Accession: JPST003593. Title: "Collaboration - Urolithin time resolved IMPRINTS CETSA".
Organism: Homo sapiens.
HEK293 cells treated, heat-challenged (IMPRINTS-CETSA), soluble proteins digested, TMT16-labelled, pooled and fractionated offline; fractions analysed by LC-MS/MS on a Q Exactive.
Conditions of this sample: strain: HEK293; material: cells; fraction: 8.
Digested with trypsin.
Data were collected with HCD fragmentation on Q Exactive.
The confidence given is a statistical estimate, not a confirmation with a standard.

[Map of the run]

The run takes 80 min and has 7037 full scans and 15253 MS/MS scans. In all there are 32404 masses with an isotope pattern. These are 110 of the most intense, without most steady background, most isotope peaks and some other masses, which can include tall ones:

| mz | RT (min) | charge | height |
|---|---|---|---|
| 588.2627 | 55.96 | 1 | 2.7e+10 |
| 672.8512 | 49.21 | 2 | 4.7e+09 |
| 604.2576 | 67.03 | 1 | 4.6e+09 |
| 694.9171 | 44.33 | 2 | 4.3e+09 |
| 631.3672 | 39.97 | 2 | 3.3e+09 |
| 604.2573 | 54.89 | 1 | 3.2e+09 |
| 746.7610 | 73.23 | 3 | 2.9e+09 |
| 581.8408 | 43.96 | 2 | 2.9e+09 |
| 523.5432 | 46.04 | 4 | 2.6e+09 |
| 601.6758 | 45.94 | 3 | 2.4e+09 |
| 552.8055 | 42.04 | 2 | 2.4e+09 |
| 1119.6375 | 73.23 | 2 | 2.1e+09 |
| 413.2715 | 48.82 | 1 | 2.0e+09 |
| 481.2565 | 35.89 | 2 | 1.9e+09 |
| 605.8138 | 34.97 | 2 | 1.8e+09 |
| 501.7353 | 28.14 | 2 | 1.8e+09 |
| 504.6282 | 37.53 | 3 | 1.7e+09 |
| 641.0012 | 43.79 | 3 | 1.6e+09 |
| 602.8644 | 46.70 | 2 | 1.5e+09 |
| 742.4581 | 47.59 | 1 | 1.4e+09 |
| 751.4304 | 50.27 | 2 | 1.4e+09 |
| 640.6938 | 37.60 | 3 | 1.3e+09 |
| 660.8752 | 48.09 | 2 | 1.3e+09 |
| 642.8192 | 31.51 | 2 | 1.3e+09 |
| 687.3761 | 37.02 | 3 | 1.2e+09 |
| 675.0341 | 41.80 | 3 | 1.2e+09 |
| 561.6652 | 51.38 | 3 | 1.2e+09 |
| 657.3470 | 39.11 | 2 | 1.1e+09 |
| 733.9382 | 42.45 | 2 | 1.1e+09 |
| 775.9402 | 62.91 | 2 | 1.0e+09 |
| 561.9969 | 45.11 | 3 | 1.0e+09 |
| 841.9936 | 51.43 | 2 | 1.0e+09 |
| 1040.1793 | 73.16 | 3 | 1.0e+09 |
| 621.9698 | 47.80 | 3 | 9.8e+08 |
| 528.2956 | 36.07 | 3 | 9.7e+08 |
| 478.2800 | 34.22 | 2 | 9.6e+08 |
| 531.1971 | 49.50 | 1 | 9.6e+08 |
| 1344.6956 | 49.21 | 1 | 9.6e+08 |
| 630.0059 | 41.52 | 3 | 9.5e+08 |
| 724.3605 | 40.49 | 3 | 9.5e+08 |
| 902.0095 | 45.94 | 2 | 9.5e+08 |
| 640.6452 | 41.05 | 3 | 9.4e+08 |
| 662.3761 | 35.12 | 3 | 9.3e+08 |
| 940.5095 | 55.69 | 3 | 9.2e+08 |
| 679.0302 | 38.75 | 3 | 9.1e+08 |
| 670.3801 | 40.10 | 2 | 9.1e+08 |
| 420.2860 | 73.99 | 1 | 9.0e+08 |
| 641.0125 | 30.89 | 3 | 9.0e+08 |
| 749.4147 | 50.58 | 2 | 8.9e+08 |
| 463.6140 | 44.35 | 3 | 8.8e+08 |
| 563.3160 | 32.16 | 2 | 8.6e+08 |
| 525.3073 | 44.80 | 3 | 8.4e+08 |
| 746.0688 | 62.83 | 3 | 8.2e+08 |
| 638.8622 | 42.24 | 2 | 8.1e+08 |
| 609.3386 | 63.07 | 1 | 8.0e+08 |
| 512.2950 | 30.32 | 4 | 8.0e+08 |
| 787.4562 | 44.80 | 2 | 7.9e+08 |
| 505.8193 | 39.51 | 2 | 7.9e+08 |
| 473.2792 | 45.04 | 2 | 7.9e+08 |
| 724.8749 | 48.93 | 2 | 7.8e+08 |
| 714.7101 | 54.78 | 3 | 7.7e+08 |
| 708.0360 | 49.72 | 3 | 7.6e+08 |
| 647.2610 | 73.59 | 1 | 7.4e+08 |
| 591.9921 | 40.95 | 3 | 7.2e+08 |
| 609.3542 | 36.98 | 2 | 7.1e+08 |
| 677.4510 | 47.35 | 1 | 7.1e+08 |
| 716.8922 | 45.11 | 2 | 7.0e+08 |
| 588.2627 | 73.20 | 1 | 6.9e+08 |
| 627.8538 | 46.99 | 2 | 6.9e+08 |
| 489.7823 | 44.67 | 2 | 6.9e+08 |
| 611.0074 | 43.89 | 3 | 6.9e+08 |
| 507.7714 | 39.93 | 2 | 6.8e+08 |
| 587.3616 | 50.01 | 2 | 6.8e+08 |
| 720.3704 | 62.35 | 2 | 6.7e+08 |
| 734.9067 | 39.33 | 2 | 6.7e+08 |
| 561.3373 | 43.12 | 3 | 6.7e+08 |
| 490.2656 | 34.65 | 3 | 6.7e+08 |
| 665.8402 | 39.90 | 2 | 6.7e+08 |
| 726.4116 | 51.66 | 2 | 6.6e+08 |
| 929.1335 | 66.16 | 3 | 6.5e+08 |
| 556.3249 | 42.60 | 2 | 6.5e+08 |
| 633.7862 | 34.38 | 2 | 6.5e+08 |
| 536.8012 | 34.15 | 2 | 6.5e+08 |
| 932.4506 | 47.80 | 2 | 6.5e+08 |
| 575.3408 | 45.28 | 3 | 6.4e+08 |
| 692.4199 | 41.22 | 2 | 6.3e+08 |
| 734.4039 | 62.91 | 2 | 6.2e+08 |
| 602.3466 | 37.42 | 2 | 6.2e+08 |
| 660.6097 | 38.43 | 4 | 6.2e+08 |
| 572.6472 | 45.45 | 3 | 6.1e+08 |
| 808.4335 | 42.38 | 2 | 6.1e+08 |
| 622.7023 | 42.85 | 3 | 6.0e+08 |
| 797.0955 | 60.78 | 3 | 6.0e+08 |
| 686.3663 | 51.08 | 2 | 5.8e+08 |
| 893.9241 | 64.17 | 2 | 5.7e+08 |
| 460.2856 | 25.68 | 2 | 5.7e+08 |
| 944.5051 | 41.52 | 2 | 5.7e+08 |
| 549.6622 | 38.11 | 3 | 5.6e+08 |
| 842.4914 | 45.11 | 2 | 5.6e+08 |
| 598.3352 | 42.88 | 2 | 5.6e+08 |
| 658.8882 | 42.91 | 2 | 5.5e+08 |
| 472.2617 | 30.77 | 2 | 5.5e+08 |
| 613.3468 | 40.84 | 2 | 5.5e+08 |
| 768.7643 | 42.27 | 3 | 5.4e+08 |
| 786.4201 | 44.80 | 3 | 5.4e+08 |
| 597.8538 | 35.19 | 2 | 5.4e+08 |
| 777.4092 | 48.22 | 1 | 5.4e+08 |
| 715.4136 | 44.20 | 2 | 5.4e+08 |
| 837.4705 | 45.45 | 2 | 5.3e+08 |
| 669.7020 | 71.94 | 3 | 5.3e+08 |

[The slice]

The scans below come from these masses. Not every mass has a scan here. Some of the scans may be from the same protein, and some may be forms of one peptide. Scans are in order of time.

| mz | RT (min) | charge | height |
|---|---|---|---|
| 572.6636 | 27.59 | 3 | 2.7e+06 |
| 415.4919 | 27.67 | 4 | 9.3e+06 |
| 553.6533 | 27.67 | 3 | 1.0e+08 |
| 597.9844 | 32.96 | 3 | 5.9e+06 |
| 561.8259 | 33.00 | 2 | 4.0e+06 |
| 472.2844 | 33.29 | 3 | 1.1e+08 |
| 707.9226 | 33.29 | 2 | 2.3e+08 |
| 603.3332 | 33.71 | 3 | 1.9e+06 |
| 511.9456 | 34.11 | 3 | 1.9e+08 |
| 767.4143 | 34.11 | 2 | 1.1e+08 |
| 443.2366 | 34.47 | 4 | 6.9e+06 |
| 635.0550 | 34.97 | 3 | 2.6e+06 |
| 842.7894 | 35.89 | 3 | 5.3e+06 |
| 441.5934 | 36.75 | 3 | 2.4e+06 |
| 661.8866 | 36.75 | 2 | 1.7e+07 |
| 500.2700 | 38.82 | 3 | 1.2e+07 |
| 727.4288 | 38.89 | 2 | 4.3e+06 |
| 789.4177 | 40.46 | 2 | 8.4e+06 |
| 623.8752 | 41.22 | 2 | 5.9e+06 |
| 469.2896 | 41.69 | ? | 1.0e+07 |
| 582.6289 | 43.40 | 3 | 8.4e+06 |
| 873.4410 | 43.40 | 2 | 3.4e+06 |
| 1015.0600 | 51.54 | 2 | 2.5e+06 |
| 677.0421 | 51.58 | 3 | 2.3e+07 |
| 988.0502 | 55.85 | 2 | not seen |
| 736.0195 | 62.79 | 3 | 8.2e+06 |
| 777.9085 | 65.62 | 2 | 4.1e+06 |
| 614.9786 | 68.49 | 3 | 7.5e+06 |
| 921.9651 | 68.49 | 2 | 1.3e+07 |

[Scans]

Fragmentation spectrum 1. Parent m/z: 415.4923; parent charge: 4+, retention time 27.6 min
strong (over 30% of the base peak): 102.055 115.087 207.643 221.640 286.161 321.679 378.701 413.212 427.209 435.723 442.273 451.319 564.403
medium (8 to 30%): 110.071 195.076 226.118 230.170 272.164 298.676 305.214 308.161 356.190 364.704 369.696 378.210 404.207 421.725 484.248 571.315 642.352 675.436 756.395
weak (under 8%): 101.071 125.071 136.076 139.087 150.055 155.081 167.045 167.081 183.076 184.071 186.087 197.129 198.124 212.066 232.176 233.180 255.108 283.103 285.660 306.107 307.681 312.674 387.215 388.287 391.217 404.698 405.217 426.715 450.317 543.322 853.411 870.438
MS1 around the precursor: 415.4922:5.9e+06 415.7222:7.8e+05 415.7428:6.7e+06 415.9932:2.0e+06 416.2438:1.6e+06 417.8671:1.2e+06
Ion assignments:
ion	m/z
y1+ +K[+304.2071]	451.32
y2+ +L	564.40
b1+ +[+304.2071]-H	442.27
b1++	221.64
b2+ +E	571.32
b2++	286.16
b3+ +A	642.35
b3++	321.68
b4+ +N	756.40
b4++	378.70
b5+ +N	870.44
b5++	435.72
b6++ +P	484.25
y3-NH3+	675.44
b3-H2O++	312.67
b4-H2O++	369.70
b5-NH3+	853.41
b5-H2O++	426.72
b5-NH3++	427.21
a2+	543.32
int. AN	186.09
int. PQ-CO	198.12
int. PQ	226.12
imm. Q	101.07
imm. E	102.06
imm. H	110.07
intact tag	305.21
Top hit: [+304.2071]-HEANNPQLK[+304.2071]
Reliability: 99%
From: Stress-induced-phosphoprotein 1 (STIP1, P31948)

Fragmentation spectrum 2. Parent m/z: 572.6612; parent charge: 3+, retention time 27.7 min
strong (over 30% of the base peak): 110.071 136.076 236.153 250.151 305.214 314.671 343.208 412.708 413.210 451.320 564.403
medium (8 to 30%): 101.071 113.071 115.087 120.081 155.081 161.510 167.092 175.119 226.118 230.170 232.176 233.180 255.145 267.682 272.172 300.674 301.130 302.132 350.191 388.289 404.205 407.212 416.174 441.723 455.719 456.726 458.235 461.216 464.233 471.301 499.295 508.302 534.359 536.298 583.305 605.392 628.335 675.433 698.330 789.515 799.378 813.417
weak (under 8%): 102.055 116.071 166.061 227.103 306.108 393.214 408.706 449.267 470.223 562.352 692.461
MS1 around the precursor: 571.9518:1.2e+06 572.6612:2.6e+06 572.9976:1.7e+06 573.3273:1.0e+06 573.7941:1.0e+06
Relative to scan 1, this peptide measures about 57.02 Da heavier. Shared peaks include that scan's y1+ and y2+. Shifted by that mass, divided by the ion's charge: that scan's b1+ to 499.30, b1++ to 250.15, b2+ to 628.34, b2++ to 314.67, b3++ to 350.19.
Ion assignments:
ion	m/z
y1+ +K[+304.2071]	451.32
y2+ +L	564.40
y3+ +Q	692.46
y4+ +P	789.52
b1+ +[+304.2071]-H[+57.0215]	499.30
b1++	250.15
b2+ +E	628.34
b2++	314.67
b3++ +A	350.19
b4+ +N	813.42
b4++	407.21
b5++ +N	464.23
y3-NH3+	675.43
b5-NH3++	455.72
a1+	471.30
imm. Q	101.07
imm. E	102.06
imm. H	110.07
intact tag	305.21
Top hit: [+304.2071]-H[+57.0215]EANNPQLK[+304.2071]
Reliability: 90%
From: Stress-induced-phosphoprotein 1 (STIP1, P31948)

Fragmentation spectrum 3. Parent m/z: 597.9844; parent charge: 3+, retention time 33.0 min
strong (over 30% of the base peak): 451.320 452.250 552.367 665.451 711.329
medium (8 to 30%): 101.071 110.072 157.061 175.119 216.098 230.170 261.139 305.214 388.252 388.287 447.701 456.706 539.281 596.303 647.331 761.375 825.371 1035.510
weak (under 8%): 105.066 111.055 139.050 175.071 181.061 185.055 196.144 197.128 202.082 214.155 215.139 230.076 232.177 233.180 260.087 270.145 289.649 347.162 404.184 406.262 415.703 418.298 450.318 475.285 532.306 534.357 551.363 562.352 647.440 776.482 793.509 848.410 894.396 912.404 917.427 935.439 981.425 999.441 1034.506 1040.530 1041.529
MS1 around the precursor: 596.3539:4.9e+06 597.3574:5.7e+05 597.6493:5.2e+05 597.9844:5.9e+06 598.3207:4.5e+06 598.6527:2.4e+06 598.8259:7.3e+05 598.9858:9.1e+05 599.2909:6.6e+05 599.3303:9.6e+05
Ion assignments:
ion	m/z
y1+ +K[+304.2071]	451.32
y2+ +T	552.37
y3+ +L	665.45
y4+ +Q	793.51
b1+ +[+304.2071]-M[+15.9949]	452.25
b2+ +S	539.28
b3+ +G	596.30
b4+ +D	711.33
b5+ +N	825.37
b6+ +S	912.40
b7+ +S	999.44
y2-H2O+	534.36
y3-H2O+	647.44
y4-NH3+	776.48
y4-H2O++	388.25
y6-H2O++	475.29
y7-H2O++	532.31
b4-CH4SO+	647.33
b5-CH4SO+	761.38
b6-CH4SO+	848.41
b6-H2O+	894.40
b7-CH4SO+	935.44
b7-H2O+	981.43
int. SS-H2O	157.06
int. SS	175.07
int. LT-H2O	197.13
int. NS	202.08
int. LT	215.14
int. SQ	216.10
int. DN	230.08
int. SGD	260.09
imm. Q	101.07
intact tag	305.21
Top hit: [+304.2071]-M[+15.9949]SGDNSSQLTK[+304.2071]
Reliability: 99%
From: CAP-Gly domain-containing linker protein 1 (CLIP1, P30622)

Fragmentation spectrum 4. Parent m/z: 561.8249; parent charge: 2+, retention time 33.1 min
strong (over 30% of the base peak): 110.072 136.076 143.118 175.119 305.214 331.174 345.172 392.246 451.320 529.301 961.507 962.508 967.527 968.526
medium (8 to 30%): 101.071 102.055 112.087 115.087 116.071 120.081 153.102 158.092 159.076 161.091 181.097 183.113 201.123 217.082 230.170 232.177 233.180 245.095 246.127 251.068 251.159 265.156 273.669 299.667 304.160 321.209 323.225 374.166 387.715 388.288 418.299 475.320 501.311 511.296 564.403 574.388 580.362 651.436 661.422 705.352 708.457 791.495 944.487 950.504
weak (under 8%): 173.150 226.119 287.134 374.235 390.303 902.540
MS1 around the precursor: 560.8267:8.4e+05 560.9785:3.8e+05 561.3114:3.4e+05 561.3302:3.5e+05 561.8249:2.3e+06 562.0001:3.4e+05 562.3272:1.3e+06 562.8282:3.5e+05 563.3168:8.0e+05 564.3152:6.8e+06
Ion assignments:
ion	m/z
y1+ +R	175.12
y2+ +E	304.16
y7+	705.35
b1+ +[+304.2071]-L	418.30
b2+ +G	475.32
b3+ +V	574.39
b4+ +S	661.42
y1-NH3+	158.09
y2-NH3+	287.13
y3-NH3+	374.17
a1+	390.30
imm. E	102.06
imm. R-NH3	112.09
intact tag	305.21
Top hit: [+304.2071]-LGVSASER
Reliability: 99%
From: Methionine--tRNA ligase, mitochondrial (MARS2, Q96GW9)

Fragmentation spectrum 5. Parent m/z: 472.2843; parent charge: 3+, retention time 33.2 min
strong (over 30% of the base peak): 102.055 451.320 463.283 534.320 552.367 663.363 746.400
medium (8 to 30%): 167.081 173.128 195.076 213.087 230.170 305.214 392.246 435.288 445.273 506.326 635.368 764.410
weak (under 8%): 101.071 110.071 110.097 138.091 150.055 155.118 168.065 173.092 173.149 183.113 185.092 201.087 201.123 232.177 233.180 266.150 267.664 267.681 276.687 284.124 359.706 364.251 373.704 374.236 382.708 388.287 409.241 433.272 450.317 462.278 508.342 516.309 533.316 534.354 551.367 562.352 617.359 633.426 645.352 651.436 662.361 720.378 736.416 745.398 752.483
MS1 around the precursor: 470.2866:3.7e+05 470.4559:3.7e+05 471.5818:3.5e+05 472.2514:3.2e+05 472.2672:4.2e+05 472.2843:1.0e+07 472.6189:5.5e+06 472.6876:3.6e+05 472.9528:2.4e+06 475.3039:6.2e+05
Ion assignments:
ion	m/z
y1+ +K[+304.2071]	451.32
y2+ +T	552.37
y2++	276.69
y3+ +V	651.44
y4+ +T	752.48
b1+ +[+304.2071]-S	392.25
b2+ +A	463.28
b3+ +A	534.32
b4+ +E	663.36
b5+ +T	764.41
y2-H2O+	534.35
y2-H2O++	267.68
y3-H2O+	633.43
b2-H2O+	445.27
b3-H2O+	516.31
b4-H2O+	645.35
b5-H2O+	746.40
a1+	364.25
a2+	435.29
a3+	506.33
a4+	635.37
a5+	736.42
int. AE-CO	173.09
int. TV-CO	173.13
int. TV-H2O	183.11
int. AE	201.09
int. TV	201.12
imm. E	102.06
intact tag	305.21
Top hit: [+304.2071]-SAAETVTK[+304.2071]
Reliability: 99%
From: 10 kDa heat shock protein, mitochondrial (HSPE1, P61604)

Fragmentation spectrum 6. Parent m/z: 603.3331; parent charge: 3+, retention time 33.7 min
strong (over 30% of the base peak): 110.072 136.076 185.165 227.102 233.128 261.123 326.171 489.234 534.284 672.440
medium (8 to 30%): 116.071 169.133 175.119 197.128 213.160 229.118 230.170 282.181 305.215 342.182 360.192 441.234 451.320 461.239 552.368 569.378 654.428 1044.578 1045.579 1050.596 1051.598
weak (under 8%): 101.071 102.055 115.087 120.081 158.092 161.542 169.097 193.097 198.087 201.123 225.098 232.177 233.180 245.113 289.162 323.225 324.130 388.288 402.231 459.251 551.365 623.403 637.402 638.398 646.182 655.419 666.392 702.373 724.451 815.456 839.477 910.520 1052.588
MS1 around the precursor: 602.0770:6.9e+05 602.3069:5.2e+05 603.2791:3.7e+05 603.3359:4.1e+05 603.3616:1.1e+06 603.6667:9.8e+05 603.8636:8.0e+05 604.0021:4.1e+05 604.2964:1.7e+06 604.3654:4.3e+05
Ion assignments: none made
Top hit: none found

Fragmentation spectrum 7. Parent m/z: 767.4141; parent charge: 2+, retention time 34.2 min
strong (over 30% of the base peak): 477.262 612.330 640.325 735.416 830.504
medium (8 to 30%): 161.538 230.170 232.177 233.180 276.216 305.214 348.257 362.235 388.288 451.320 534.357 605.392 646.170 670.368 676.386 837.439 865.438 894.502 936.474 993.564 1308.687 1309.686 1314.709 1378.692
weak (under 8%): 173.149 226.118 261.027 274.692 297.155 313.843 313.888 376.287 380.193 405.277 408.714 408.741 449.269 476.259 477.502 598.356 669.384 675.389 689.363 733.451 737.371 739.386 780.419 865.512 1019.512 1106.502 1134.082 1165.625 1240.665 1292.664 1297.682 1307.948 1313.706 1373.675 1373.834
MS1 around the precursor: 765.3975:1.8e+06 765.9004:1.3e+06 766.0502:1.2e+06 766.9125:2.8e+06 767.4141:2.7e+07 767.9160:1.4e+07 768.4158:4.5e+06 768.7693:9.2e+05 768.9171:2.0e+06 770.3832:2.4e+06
Ion assignments:
ion	m/z
y1+ +K[+304.2071]	451.32
y2+ +M[+15.9949]	598.36
y5+ +PQA	894.50
b1+ +[+304.2071]-G	362.24
b2+ +D	477.26
b3+ +Y	640.33
b4+ +P	737.37
b5+ +Q	865.44
b6+ +A	936.47
y2-CH4SO+	534.36
y3-CH4SO+	605.39
y4-CH4SO+	733.45
y4-NH3+	780.42
y5-CH4SO+	830.50
y6-CH4SO+	993.56
b7-CH4SO+	1019.51
a2+	449.27
a3+	612.33
a5+	837.44
parent-CH4SO++	735.42
int. PQA	297.16
intact tag	305.21
Top hit: [+304.2071]-GDYPQAM[+15.9949]K[+304.2071]
Reliability: 99%
From: Stress-induced-phosphoprotein 1 (STIP1, P31948)

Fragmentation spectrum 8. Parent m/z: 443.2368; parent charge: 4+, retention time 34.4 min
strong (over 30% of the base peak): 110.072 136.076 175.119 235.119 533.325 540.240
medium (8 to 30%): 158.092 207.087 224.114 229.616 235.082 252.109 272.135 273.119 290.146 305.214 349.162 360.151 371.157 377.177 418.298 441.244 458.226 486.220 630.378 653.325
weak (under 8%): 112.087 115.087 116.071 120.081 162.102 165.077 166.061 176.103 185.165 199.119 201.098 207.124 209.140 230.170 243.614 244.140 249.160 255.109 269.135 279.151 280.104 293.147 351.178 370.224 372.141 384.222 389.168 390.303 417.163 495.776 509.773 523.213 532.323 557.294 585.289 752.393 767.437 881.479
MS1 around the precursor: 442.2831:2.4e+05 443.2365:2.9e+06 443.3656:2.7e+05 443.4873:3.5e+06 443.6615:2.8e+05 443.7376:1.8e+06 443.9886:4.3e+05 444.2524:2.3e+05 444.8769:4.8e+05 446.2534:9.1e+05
Ion assignments:
ion	m/z
y1+ +R	175.12
y2+ +N[+0.9840]	290.15
y3+ +S	377.18
y4+ +Y	540.24
y5+ +L	653.33
y6+ +V	752.39
b1+ +[+304.2071]-L	418.30
b2+ +D	533.33
b3+ +P	630.38
b4+ +H	767.44
b4++	384.22
b5+ +N	881.48
b5++	441.24
b6++ +H	509.77
y1-NH3+	158.09
y2-H2O+	272.14
y2-NH3+	273.12
y3-NH3+	360.15
y4-NH3+	523.21
a1+	390.30
int. PH-CO	207.12
int. HN-CO	224.11
int. PH	235.12
int. HN	252.11
int. PHN	349.16
int. NHV	351.18
int. HNH	389.17
int. PHNH	486.22
int. PHNHV	585.29
imm. H	110.07
imm. R-NH3	112.09
imm. Y	136.08
intact tag	305.21
Top hit: [+304.2071]-LDPHNHVLYSN[+0.9840]R
Reliability: 99%
From: Stress-induced-phosphoprotein 1 (STIP1, P31948)

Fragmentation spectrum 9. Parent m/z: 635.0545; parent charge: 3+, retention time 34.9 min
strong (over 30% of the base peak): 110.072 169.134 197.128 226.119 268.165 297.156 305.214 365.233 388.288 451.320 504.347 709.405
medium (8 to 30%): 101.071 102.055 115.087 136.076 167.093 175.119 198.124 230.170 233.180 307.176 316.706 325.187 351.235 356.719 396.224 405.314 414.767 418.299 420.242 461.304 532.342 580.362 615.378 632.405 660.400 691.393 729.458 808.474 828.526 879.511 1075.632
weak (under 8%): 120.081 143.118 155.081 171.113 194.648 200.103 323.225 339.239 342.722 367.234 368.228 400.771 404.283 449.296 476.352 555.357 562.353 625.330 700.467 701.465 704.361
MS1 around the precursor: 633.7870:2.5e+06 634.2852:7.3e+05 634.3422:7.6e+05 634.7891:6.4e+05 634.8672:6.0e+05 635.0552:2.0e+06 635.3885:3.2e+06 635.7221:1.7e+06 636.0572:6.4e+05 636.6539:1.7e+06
Ion assignments:
ion	m/z
y1+ +K[+304.2071]	451.32
y2+ +E	580.36
y3+ +E	709.41
y4+ +V	808.47
y5+ +A	879.51
y7+ +PV	1075.63
b2+ +VP	197.13
b3+ +Q	325.19
b4+ +A	396.22
b5+ +K[+304.2071]	828.53
b5++	414.77
y2-H2O+	562.35
y3-H2O+	691.39
b3-H2O+	307.18
a2+	169.13
a4+	368.23
int. PVA	268.17
int. PQA	297.16
int. PVAV	367.23
int. QAK[+304.2071]	632.41
int. AK[+304.2071]PV	700.47
int. PQAK[+304.2071]	729.46
imm. Q	101.07
imm. E	102.06
intact tag	305.21
Top hit: VPQAK[+304.2071]PVAVEEK[+304.2071]
Reliability: 99%
From: Coiled-coil domain-containing protein 12 (CCDC12, Q8WUD4)

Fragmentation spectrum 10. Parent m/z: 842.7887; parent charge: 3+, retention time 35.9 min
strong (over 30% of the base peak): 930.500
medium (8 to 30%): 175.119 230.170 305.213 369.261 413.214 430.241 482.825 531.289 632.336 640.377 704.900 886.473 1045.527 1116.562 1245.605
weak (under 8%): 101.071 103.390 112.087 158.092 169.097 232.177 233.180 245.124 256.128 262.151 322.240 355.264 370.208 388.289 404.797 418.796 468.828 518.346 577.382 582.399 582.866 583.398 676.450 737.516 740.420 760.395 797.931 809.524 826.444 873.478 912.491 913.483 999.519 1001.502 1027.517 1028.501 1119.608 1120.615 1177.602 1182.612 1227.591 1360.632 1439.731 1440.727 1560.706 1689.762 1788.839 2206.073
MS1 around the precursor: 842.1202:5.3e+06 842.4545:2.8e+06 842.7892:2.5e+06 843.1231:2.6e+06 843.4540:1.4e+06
Ion assignments:
ion	m/z
y1+ +R	175.12
y2+ +S	262.15
y4+ +PA	430.24
y5+ +T	531.29
y6+ +T	632.34
y7+ +Q	760.40
y8+ +L	873.48
y9+ +G	930.50
y10+ +N[+0.9840]	1045.53
y11+ +A	1116.56
y12+ +E	1245.61
y13+ +D	1360.63
y15+ +AE	1560.71
b1+ +[+304.2071]-K[+304.2071]	737.52
b1++	369.26
b2++ +V	418.80
b3++ +Q	482.83
b4++ +A	518.35
b5++ +E	582.87
b6++ +D	640.38
b7++ +E	704.90
b8++ +A	740.42
b9++ +N[+0.9840]	797.93
b10++ +G	826.44
y1-NH3+	158.09
y2-NH3+	245.12
y4-NH3+	413.21
y9-H2O+	912.49
y10-H2O+	1027.52
y10-NH3+	1028.50
y12-H2O+	1227.59
int. PA	169.10
int. PAS	256.13
imm. Q	101.07
imm. R-NH3	112.09
intact tag	305.21
Top hit: [+304.2071]-K[+304.2071]VQAEDEAN[+0.9840]GLQTTPASR via the M+2 peak
Reliability: 90%
From: CAP-Gly domain-containing linker protein 1 (CLIP1, P30622)

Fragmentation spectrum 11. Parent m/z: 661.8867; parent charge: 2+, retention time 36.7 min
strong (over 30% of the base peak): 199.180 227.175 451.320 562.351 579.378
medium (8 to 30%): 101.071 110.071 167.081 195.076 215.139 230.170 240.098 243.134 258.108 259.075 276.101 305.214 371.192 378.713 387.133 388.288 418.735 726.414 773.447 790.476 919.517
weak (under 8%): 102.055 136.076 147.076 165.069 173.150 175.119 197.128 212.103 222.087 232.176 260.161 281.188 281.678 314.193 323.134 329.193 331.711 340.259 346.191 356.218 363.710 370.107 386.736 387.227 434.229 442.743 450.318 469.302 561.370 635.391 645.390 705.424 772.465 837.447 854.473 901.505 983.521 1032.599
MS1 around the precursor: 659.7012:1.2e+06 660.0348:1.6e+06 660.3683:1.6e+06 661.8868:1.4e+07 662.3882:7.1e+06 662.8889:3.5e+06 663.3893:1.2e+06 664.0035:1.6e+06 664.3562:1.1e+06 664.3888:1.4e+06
Ion assignments:
ion	m/z
y1+ +K[+304.2071]	451.32
y2+ +Q	579.38
y3+ +M[+15.9949]	726.41
y4+ +Q	854.47
y5+ +E	983.52
b2+ +LI	227.18
b3+ +L	340.26
b4+ +E	469.30
y2-H2O+	561.37
y2-NH3+	562.35
y4-CH4SO+	790.48
y4-NH3+	837.45
y5-CH4SO+	919.52
y6-CH4SO+	1032.60
a2+	199.18
int. LE-CO	215.14
int. EQ-H2O	240.10
int. LE	243.13
int. EQ	258.11
int. QM[+15.9949]	276.10
int. ILE	356.22
int. LEQ	371.19
imm. Q	101.07
imm. E	102.06
intact tag	305.21
Top hit: LILEQM[+15.9949]QK[+304.2071]
Reliability: 99%
From: Stress-induced-phosphoprotein 1 (STIP1, P31948)

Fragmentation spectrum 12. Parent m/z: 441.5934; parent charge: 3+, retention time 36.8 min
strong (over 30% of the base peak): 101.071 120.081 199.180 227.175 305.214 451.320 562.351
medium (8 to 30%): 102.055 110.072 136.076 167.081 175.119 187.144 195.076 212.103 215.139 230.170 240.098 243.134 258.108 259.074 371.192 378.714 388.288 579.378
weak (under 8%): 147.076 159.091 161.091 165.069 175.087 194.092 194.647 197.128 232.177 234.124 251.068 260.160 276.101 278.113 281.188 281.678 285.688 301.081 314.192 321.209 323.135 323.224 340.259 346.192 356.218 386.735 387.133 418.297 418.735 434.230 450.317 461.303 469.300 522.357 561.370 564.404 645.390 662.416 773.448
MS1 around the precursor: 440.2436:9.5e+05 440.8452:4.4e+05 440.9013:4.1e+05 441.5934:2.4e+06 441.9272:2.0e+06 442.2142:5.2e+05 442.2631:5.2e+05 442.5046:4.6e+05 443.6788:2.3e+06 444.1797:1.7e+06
Same neutral mass as scan 11, at another charge and at about the same time. The peaks in common include scan 11's b2+, b3+, b4+, y1+ and y2+.
Ion assignments:
ion	m/z
y1+ +K[+304.2071]	451.32
y2+ +Q	579.38
b2+ +LI	227.18
b3+ +L	340.26
b4+ +E	469.30
y2-H2O+	561.37
y2-NH3+	562.35
y2-NH3++	281.68
y3-CH4SO+	662.42
a2+	199.18
int. ILE	356.22
int. LEQ	371.19
imm. Q	101.07
imm. E	102.06
intact tag	305.21
Top hit: LILEQM[+15.9949]QK[+304.2071]
Reliability: 99%
From: Stress-induced-phosphoprotein 1 (STIP1, P31948)

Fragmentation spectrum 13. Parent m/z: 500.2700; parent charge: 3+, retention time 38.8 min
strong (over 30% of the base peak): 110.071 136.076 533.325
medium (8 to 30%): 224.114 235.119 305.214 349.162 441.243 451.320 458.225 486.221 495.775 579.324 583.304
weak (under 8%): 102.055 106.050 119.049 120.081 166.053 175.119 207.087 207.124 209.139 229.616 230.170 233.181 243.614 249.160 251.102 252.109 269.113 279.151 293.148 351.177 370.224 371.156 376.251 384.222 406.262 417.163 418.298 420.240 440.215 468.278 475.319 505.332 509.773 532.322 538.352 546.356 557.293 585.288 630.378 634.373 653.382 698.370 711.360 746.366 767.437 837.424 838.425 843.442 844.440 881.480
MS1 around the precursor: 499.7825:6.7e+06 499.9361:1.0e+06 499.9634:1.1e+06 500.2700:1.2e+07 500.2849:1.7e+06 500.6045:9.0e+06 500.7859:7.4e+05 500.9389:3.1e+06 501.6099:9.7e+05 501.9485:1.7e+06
Relative to scan 8, this peptide measures about 271.13 Da lighter. The peaks in common include scan 8's b1+, b2+, b3+, b4+, b4++, b5+, b5++ and b6++. Moved by the same mass: that scan's y3+ to 106.05 (y1+ here), y4+ to 269.11 (y2+ here).
Ion assignments:
ion	m/z
y1+ +S	106.05
y2+ +Y	269.11
b1+ +[+304.2071]-L	418.30
b2+ +D	533.33
b3+ +P	630.38
b4+ +H	767.44
b4++	384.22
b5+ +N	881.48
b5++	441.24
b6++ +H	509.77
y2-H2O+	251.10
a2+	505.33
int. PH-CO	207.12
int. HN-CO	224.11
int. PH	235.12
int. HN	252.11
int. PHN	349.16
int. NHV	351.18
int. PHNH	486.22
int. PHNHV	585.29
int. PHNHVL	698.37
imm. H	110.07
imm. Y	136.08
intact tag	305.21
Top hit: [+304.2071]-LDPHNHVLYS
Reliability: 99%
From: Stress-induced-phosphoprotein 1 (STIP1, P31948)

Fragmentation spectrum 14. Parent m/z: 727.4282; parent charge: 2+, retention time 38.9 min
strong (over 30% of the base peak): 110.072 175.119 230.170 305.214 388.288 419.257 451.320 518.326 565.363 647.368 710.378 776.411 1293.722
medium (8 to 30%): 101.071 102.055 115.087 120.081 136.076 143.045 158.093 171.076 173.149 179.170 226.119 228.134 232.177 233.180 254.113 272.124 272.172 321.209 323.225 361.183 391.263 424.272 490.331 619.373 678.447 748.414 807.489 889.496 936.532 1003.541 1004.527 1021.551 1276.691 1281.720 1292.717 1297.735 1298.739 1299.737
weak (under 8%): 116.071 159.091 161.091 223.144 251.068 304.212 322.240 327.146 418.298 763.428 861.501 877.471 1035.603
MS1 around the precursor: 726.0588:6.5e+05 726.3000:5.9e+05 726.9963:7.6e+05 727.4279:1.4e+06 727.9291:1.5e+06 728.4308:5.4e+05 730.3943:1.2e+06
Ion assignments:
ion	m/z
y1+ +K[+304.2071]	451.32
y2+ +N	565.36
y3+ +L	678.45
y4+ +E	807.49
y5+ +E	936.53
y6+ +V	1035.60
b1+ +[+304.2071]-N	419.26
b2+ +V	518.33
b3+ +E	647.37
b4+ +E	776.41
b5+ +L	889.50
b6+ +N	1003.54
a1+	391.26
a2+	490.33
a3+	619.37
a4+	748.41
a5+	861.50
imm. E	102.06
intact tag	305.21
Top hit: [+304.2071]-NVEELNK[+304.2071]
Reliability: 99%
From: CAP-Gly domain-containing linker protein 1 (CLIP1, P30622)

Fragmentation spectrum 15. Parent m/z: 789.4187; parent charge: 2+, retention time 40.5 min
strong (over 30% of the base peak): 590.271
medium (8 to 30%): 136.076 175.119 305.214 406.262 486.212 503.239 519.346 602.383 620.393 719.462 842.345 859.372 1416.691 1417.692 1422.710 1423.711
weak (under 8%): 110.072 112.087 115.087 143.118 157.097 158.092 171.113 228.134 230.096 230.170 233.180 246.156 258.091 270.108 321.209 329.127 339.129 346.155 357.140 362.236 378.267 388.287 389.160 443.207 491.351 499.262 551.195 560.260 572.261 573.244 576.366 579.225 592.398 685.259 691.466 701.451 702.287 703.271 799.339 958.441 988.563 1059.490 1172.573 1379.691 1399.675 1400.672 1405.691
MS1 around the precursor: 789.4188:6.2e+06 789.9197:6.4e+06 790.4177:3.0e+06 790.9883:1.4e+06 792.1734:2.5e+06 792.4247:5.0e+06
Ion assignments:
ion	m/z
y1+ +R	175.12
y2+ +A	246.16
y4+ +PC[+57.0215]	503.24
y5+ +S	590.27
y8+ +PGD	859.37
y9+ +V	958.44
y10+ +T	1059.49
y11+ +L	1172.57
b1+ +[+304.2071]-T	406.26
b2+ +L	519.35
b3+ +T	620.39
b4+ +V	719.46
b7+ +PGD	988.56
y1-NH3+	158.09
y3-NH3+	389.16
y4-NH3+	486.21
y5-H2O+	572.26
y5-NH3+	573.24
y8-NH3+	842.35
b3-H2O+	602.38
b4-H2O+	701.45
a1+	378.27
a2+	491.35
a3+	592.40
a4+	691.47
int. PC[+57.0215]-CO	230.10
int. PC[+57.0215]	258.09
int. PGD	270.11
int. PC[+57.0215]A	329.13
int. PGDS	357.14
imm. R-NH3	112.09
intact tag	305.21
Top hit: [+304.2071]-TLTVPGDSPC[+57.0215]AR
Reliability: 99%
From: Rab9 effector protein with kelch motifs (RABEPK, Q7Z6M1)

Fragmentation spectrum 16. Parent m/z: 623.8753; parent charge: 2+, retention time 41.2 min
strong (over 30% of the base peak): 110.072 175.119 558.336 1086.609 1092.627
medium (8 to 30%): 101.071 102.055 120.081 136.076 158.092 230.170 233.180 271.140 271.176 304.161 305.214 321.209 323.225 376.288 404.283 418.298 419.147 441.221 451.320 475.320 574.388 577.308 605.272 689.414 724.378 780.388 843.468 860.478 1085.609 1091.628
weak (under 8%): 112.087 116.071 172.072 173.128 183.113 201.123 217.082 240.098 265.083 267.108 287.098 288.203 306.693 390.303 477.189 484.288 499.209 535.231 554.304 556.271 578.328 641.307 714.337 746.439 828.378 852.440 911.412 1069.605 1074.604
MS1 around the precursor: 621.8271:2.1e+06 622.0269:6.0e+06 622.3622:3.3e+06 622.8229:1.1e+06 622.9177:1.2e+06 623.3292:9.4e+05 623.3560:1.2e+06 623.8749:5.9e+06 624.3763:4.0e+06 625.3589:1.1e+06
Ion assignments:
ion	m/z
y1+ +R	175.12
y2+ +I	288.20
y5+ +GNV	558.34
y8+ +AVD	843.47
b1+ +[+304.2071]-V	404.28
b2+ +A	475.32
b3+ +V	574.39
b4+ +D	689.41
b5+ +G	746.44
b6+ +N	860.48
y1-NH3+	158.09
y2-NH3+	271.18
y4-NH3+	484.29
a1+	376.29
int. GNV	271.14
int. DGN	287.10
imm. R-NH3	112.09
intact tag	305.21
Top hit: [+304.2071]-VAVDGNVIR
Reliability: 99%
From: Zinc finger E-box-binding homeobox 1 (ZEB1, P37275)

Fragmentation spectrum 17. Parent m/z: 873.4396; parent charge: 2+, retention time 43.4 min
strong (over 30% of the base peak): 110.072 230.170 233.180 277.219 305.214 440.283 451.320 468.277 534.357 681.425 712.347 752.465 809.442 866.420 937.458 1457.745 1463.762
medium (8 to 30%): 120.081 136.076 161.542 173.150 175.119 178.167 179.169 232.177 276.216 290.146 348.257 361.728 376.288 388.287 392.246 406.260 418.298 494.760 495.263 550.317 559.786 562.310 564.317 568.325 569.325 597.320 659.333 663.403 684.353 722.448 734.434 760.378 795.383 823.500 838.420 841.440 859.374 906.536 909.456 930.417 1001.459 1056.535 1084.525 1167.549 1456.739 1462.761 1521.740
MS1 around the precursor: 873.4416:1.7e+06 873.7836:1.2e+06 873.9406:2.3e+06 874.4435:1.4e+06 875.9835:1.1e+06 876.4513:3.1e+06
Ion assignments:
ion	m/z
y1+ +K[+304.2071]	451.32
b1+ +[+304.2071]-Y	468.28
b2+ +E	597.32
b3+ +D	712.35
b4+ +M[+15.9949]	859.37
b5+ +A	930.42
b6+ +A	1001.46
y2-CH4SO+	534.36
y3-CH4SO+	681.43
y4-CH4SO+	752.47
y5-CH4SO+	823.50
b4-CH4SO+	795.38
b5-CH4SO+	866.42
b6-CH4SO+	937.46
b7-CH4SO+	1084.53
a1+	440.28
a2+	569.33
a3+	684.35
parent-CH4SO++	841.44
imm. F	120.08
imm. Y	136.08
intact tag	305.21
Top hit: [+304.2071]-YEDM[+15.9949]AAFM[+15.9949]K[+304.2071]
Reliability: 99%
From: 14-3-3 protein sigma (SFN, P31947)

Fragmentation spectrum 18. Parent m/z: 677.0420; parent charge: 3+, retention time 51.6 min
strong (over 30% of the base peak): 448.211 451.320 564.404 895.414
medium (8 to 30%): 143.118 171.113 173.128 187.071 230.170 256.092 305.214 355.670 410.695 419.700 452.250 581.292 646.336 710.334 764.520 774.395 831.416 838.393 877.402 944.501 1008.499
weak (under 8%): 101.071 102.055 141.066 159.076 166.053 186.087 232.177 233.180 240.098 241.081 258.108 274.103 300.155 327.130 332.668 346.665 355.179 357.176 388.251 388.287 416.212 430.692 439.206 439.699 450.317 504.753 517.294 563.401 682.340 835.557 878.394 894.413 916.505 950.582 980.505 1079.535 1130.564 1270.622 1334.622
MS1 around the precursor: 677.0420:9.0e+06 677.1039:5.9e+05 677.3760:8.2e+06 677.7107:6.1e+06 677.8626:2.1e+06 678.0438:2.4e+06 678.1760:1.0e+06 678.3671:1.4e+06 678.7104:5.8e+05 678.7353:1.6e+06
Ion assignments:
ion	m/z
y1+ +K[+304.2071]	451.32
y2+ +L	564.40
y4+ +SL	764.52
y5+ +A	835.56
y6+ +D	950.58
b1+ +[+304.2071]-M[+15.9949]	452.25
b2+ +E	581.29
b3+ +E	710.33
b4+ +Q	838.39
b5+ +G	895.41
b6+ +L	1008.50
b7+ +A	1079.54
b2-CH4SO+	517.29
b3-CH4SO+	646.34
b4-CH4SO+	774.40
b5-CH4SO+	831.42
b5-H2O+	877.40
b5-NH3+	878.39
b6-CH4SO+	944.50
b8-CH4SO+	1130.56
b10-H2O+	1334.62
a3+	682.34
a6+	980.51
int. AS-H2O	141.07
int. GL-CO	143.12
int. AS	159.08
int. GL	171.11
int. QG	186.09
int. AD	187.07
int. EQ-H2O	240.10
int. DAS-H2O	256.09
int. EQ	258.11
int. DAS	274.10
int. LAD	300.16
int. GLAD	357.18
imm. Q	101.07
imm. E	102.06
intact tag	305.21
Top hit: [+304.2071]-M[+15.9949]EEQGLADASLLK[+304.2071]
Reliability: 99%
From: Ataxin-10 (ATXN10, Q9UBB4)

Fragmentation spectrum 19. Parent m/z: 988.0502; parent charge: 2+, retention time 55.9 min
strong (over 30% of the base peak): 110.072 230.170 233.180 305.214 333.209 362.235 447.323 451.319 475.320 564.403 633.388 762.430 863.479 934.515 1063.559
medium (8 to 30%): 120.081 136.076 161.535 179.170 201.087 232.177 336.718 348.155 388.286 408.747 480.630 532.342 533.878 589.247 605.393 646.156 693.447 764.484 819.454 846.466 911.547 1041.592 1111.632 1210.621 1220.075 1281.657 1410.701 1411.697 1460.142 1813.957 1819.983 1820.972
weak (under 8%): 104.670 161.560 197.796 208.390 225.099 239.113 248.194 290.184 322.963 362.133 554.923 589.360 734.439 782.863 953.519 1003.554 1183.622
Ion assignments:
ion	m/z
y1+ +K[+304.2071]	451.32
y2+ +L	564.40
y3+ +E	693.45
y4+ +A	764.48
y5+ +F	911.55
y7+ +AE	1111.63
b1+ +[+304.2071]-G	362.24
b2+ +L	475.32
b3+ +G	532.34
b4+ +T	633.39
b5+ +E	762.43
b6+ +T	863.48
b7+ +A	934.52
b8+ +E	1063.56
b9+ +F	1210.62
b10+ +A	1281.66
b11+ +E	1410.70
a2+	447.32
a4+	605.39
a5+	734.44
int. AE	201.09
int. AEF	348.16
imm. F	120.08
intact tag	305.21
b11+ isotope	1411.70
Top hit: [+304.2071]-GLGTETAEFAELK[+304.2071] via the M+1 peak
Reliability: 90%
From: CAP-Gly domain-containing linker protein 1 (CLIP1, P30622)

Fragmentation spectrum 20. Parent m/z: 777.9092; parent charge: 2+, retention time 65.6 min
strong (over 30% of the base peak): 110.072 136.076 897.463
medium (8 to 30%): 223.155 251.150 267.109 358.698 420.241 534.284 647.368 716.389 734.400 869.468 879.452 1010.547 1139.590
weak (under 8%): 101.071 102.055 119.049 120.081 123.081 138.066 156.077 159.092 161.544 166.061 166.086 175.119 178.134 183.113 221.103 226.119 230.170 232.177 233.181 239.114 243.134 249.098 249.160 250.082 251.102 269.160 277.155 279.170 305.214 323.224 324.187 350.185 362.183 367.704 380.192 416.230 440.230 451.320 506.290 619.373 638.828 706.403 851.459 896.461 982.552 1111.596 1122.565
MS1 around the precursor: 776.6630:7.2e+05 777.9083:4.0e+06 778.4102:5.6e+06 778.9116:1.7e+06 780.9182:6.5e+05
Ion assignments:
ion	m/z
y1+ +F	166.09
y2+ +I	279.17
y3+ +H	416.23
b1+ +[+304.2071]-D	420.24
b2+ +N	534.28
b3+ +L	647.37
b4+ +S	734.40
b5+ +Y	897.46
b6+ +I	1010.55
b7+ +E	1139.59
b8++ +H	638.83
b4-H2O+	716.39
b5-H2O+	879.45
b7-NH3+	1122.57
a2+	506.29
a3+	619.37
a4+	706.40
a5+	869.47
a6+	982.55
a7+	1111.60
int. HI-CO	223.16
int. EH-CO	239.11
int. IE	243.13
int. EH-H2O	249.10
int. YI-CO	249.16
int. SY	251.10
int. HI	251.15
int. EH	267.11
int. YI	277.16
int. IEH-H2O	362.18
int. IEH	380.19
imm. E	102.06
imm. H	110.07
imm. F	120.08
imm. Y	136.08
intact tag	305.21
Top hit: [+304.2071]-DNLSYIEHIF
Reliability: 99%
From: Astrocytic phosphoprotein PEA-15 (PEA15, Q15121)

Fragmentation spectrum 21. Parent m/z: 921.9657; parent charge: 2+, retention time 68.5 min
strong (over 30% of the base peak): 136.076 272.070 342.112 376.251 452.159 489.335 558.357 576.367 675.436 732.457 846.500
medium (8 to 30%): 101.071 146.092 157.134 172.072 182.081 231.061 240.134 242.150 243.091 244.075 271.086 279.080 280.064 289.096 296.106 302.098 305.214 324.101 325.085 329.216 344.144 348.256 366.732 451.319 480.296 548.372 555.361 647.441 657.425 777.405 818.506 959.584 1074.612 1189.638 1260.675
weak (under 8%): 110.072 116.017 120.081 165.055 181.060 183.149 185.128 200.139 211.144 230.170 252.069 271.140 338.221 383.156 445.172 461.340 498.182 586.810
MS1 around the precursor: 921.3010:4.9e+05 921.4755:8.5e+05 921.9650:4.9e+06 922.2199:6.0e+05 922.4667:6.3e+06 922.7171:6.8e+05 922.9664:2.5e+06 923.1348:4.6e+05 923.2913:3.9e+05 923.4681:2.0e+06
Ion assignments:
ion	m/z
y1+ +Y	182.08
y2+ +C[+57.0215]	342.11
b1+ +[+304.2071]-A	376.25
b2+ +L	489.34
b3+ +S	576.37
b4+ +V	675.44
b5+ +G	732.46
b6+ +N	846.50
b7+ +I	959.58
b8+ +D	1074.61
b9+ +D	1189.64
b10+ +A	1260.68
y2-H2O+	324.10
y3-H2O+	452.16
b3-H2O+	558.36
b4-H2O+	657.43
a1+	348.26
a2+	461.34
a3+	548.37
a4+	647.44
a6+	818.51
int. AL-CO	157.13
int. GN	172.07
int. AL	185.13
int. DD	231.06
int. LQ	242.15
int. VGN	271.14
int. QC[+57.0215]	289.10
int. DDA	302.10
int. IDD	344.14
imm. Q	101.07
imm. Y	136.08
intact tag	305.21
Top hit: [+304.2071]-ALSVGNIDDALQC[+57.0215]Y
Reliability: 99%
From: Stress-induced-phosphoprotein 1 (STIP1, P31948)

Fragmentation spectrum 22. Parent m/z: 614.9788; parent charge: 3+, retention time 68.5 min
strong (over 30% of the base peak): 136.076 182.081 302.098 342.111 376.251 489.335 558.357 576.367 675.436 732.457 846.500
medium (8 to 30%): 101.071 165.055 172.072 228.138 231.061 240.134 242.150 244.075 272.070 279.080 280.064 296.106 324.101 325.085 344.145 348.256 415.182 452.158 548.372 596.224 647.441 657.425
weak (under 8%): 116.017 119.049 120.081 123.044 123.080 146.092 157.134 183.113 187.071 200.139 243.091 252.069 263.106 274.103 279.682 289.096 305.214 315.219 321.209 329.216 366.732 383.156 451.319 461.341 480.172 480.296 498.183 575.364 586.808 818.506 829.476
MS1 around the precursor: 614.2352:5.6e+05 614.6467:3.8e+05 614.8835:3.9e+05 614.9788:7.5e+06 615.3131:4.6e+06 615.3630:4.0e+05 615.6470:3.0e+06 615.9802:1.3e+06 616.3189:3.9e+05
The same neutral mass as scan 21, at another charge and at about the same time. The peaks in common include that scan's b1+, b2+, b3+, b4+, b5+, b6+, y1+ and y2+.
Ion assignments:
ion	m/z
y1+ +Y	182.08
y2+ +C[+57.0215]	342.11
b1+ +[+304.2071]-A	376.25
b2+ +L	489.34
b3+ +S	576.37
b4+ +V	675.44
b5+ +G	732.46
b6+ +N	846.50
y2-H2O+	324.10
y3-H2O+	452.16
b3-H2O+	558.36
b4-H2O+	657.43
b6-NH3+	829.48
a1+	348.26
a2+	461.34
a3+	548.37
a4+	647.44
a6+	818.51
int. GN	172.07
int. DA	187.07
int. DD	231.06
int. LQ	242.15
int. QC[+57.0215]	289.10
int. DDA	302.10
int. IDD	344.15
int. IDDA	415.18
imm. Q	101.07
imm. Y	136.08
intact tag	305.21
Top hit: [+304.2071]-ALSVGNIDDALQC[+57.0215]Y
Reliability: 99%
From: Stress-induced-phosphoprotein 1 (STIP1, P31948)

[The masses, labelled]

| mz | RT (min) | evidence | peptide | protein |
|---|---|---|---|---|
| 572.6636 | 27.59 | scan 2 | [+304.2071]-H[+57.0215]EANNPQLK[+304.2071] | STIP1 |
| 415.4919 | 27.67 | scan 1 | [+304.2071]-HEANNPQLK[+304.2071] | STIP1 |
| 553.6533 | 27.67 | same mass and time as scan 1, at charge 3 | [+304.2071]-HEANNPQLK[+304.2071] | STIP1 |
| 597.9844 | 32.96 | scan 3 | [+304.2071]-M[+15.9949]SGDNSSQLTK[+304.2071] | CLIP1 |
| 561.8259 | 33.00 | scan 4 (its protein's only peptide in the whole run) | [+304.2071]-LGVSASER | MARS2 (rests on one peptide) |
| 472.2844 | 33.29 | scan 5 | [+304.2071]-SAAETVTK[+304.2071] | HSPE1 |
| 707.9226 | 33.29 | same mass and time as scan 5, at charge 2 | [+304.2071]-SAAETVTK[+304.2071] | HSPE1 |
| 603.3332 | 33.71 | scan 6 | not assigned | - |
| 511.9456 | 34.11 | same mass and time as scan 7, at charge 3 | [+304.2071]-GDYPQAM[+15.9949]K[+304.2071] | STIP1 |
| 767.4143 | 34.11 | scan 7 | [+304.2071]-GDYPQAM[+15.9949]K[+304.2071] | STIP1 |
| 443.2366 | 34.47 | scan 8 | [+304.2071]-LDPHNHVLYSN[+0.9840]R | STIP1 |
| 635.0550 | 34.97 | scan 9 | VPQAK[+304.2071]PVAVEEK[+304.2071] | CCDC12 |
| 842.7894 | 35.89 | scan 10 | [+304.2071]-K[+304.2071]VQAEDEAN[+0.9840]GLQTTPASR via the M+2 peak | CLIP1 |
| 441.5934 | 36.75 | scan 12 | LILEQM[+15.9949]QK[+304.2071] | STIP1 |
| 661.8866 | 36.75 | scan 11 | LILEQM[+15.9949]QK[+304.2071] | STIP1 |
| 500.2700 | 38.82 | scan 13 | [+304.2071]-LDPHNHVLYS | STIP1 |
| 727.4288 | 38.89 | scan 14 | [+304.2071]-NVEELNK[+304.2071] | CLIP1 |
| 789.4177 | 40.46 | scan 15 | [+304.2071]-TLTVPGDSPC[+57.0215]AR | RABEPK |
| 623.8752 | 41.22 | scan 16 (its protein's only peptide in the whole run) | [+304.2071]-VAVDGNVIR | ZEB1 (rests on one peptide) |
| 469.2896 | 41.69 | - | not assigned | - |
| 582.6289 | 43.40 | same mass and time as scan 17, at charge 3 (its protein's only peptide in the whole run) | [+304.2071]-YEDM[+15.9949]AAFM[+15.9949]K[+304.2071] | SFN (rests on one peptide) |
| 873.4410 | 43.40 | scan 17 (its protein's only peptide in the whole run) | [+304.2071]-YEDM[+15.9949]AAFM[+15.9949]K[+304.2071] | SFN (rests on one peptide) |
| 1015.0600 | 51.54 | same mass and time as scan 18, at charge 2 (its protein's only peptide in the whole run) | [+304.2071]-M[+15.9949]EEQGLADASLLK[+304.2071] | ATXN10 (rests on one peptide) |
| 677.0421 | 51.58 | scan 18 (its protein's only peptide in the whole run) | [+304.2071]-M[+15.9949]EEQGLADASLLK[+304.2071] | ATXN10 (rests on one peptide) |
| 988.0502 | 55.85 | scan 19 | [+304.2071]-GLGTETAEFAELK[+304.2071] via the M+1 peak | CLIP1 |
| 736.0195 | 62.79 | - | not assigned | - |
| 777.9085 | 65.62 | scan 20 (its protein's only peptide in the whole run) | [+304.2071]-DNLSYIEHIF | PEA15 (rests on one peptide) |
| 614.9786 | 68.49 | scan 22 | [+304.2071]-ALSVGNIDDALQC[+57.0215]Y | STIP1 |
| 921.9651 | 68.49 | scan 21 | [+304.2071]-ALSVGNIDDALQC[+57.0215]Y | STIP1 |

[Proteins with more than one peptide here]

- Scans 1, 2, 7, 8, 11, 12, 13, 21 and 22: 6 peptides of Stress-induced-phosphoprotein 1 (STIP1, P31948). These scans cover residues 14-27, 33-44, 101-109, 374-381 and 506-513 of its 543 residues.
- Scans 3, 10, 14 and 19: 4 peptides of CAP-Gly domain-containing linker protein 1 (CLIP1, P30622). These scans cover residues 127-144, 648-660, 936-946 and 1133-1139 of its 1438 residues.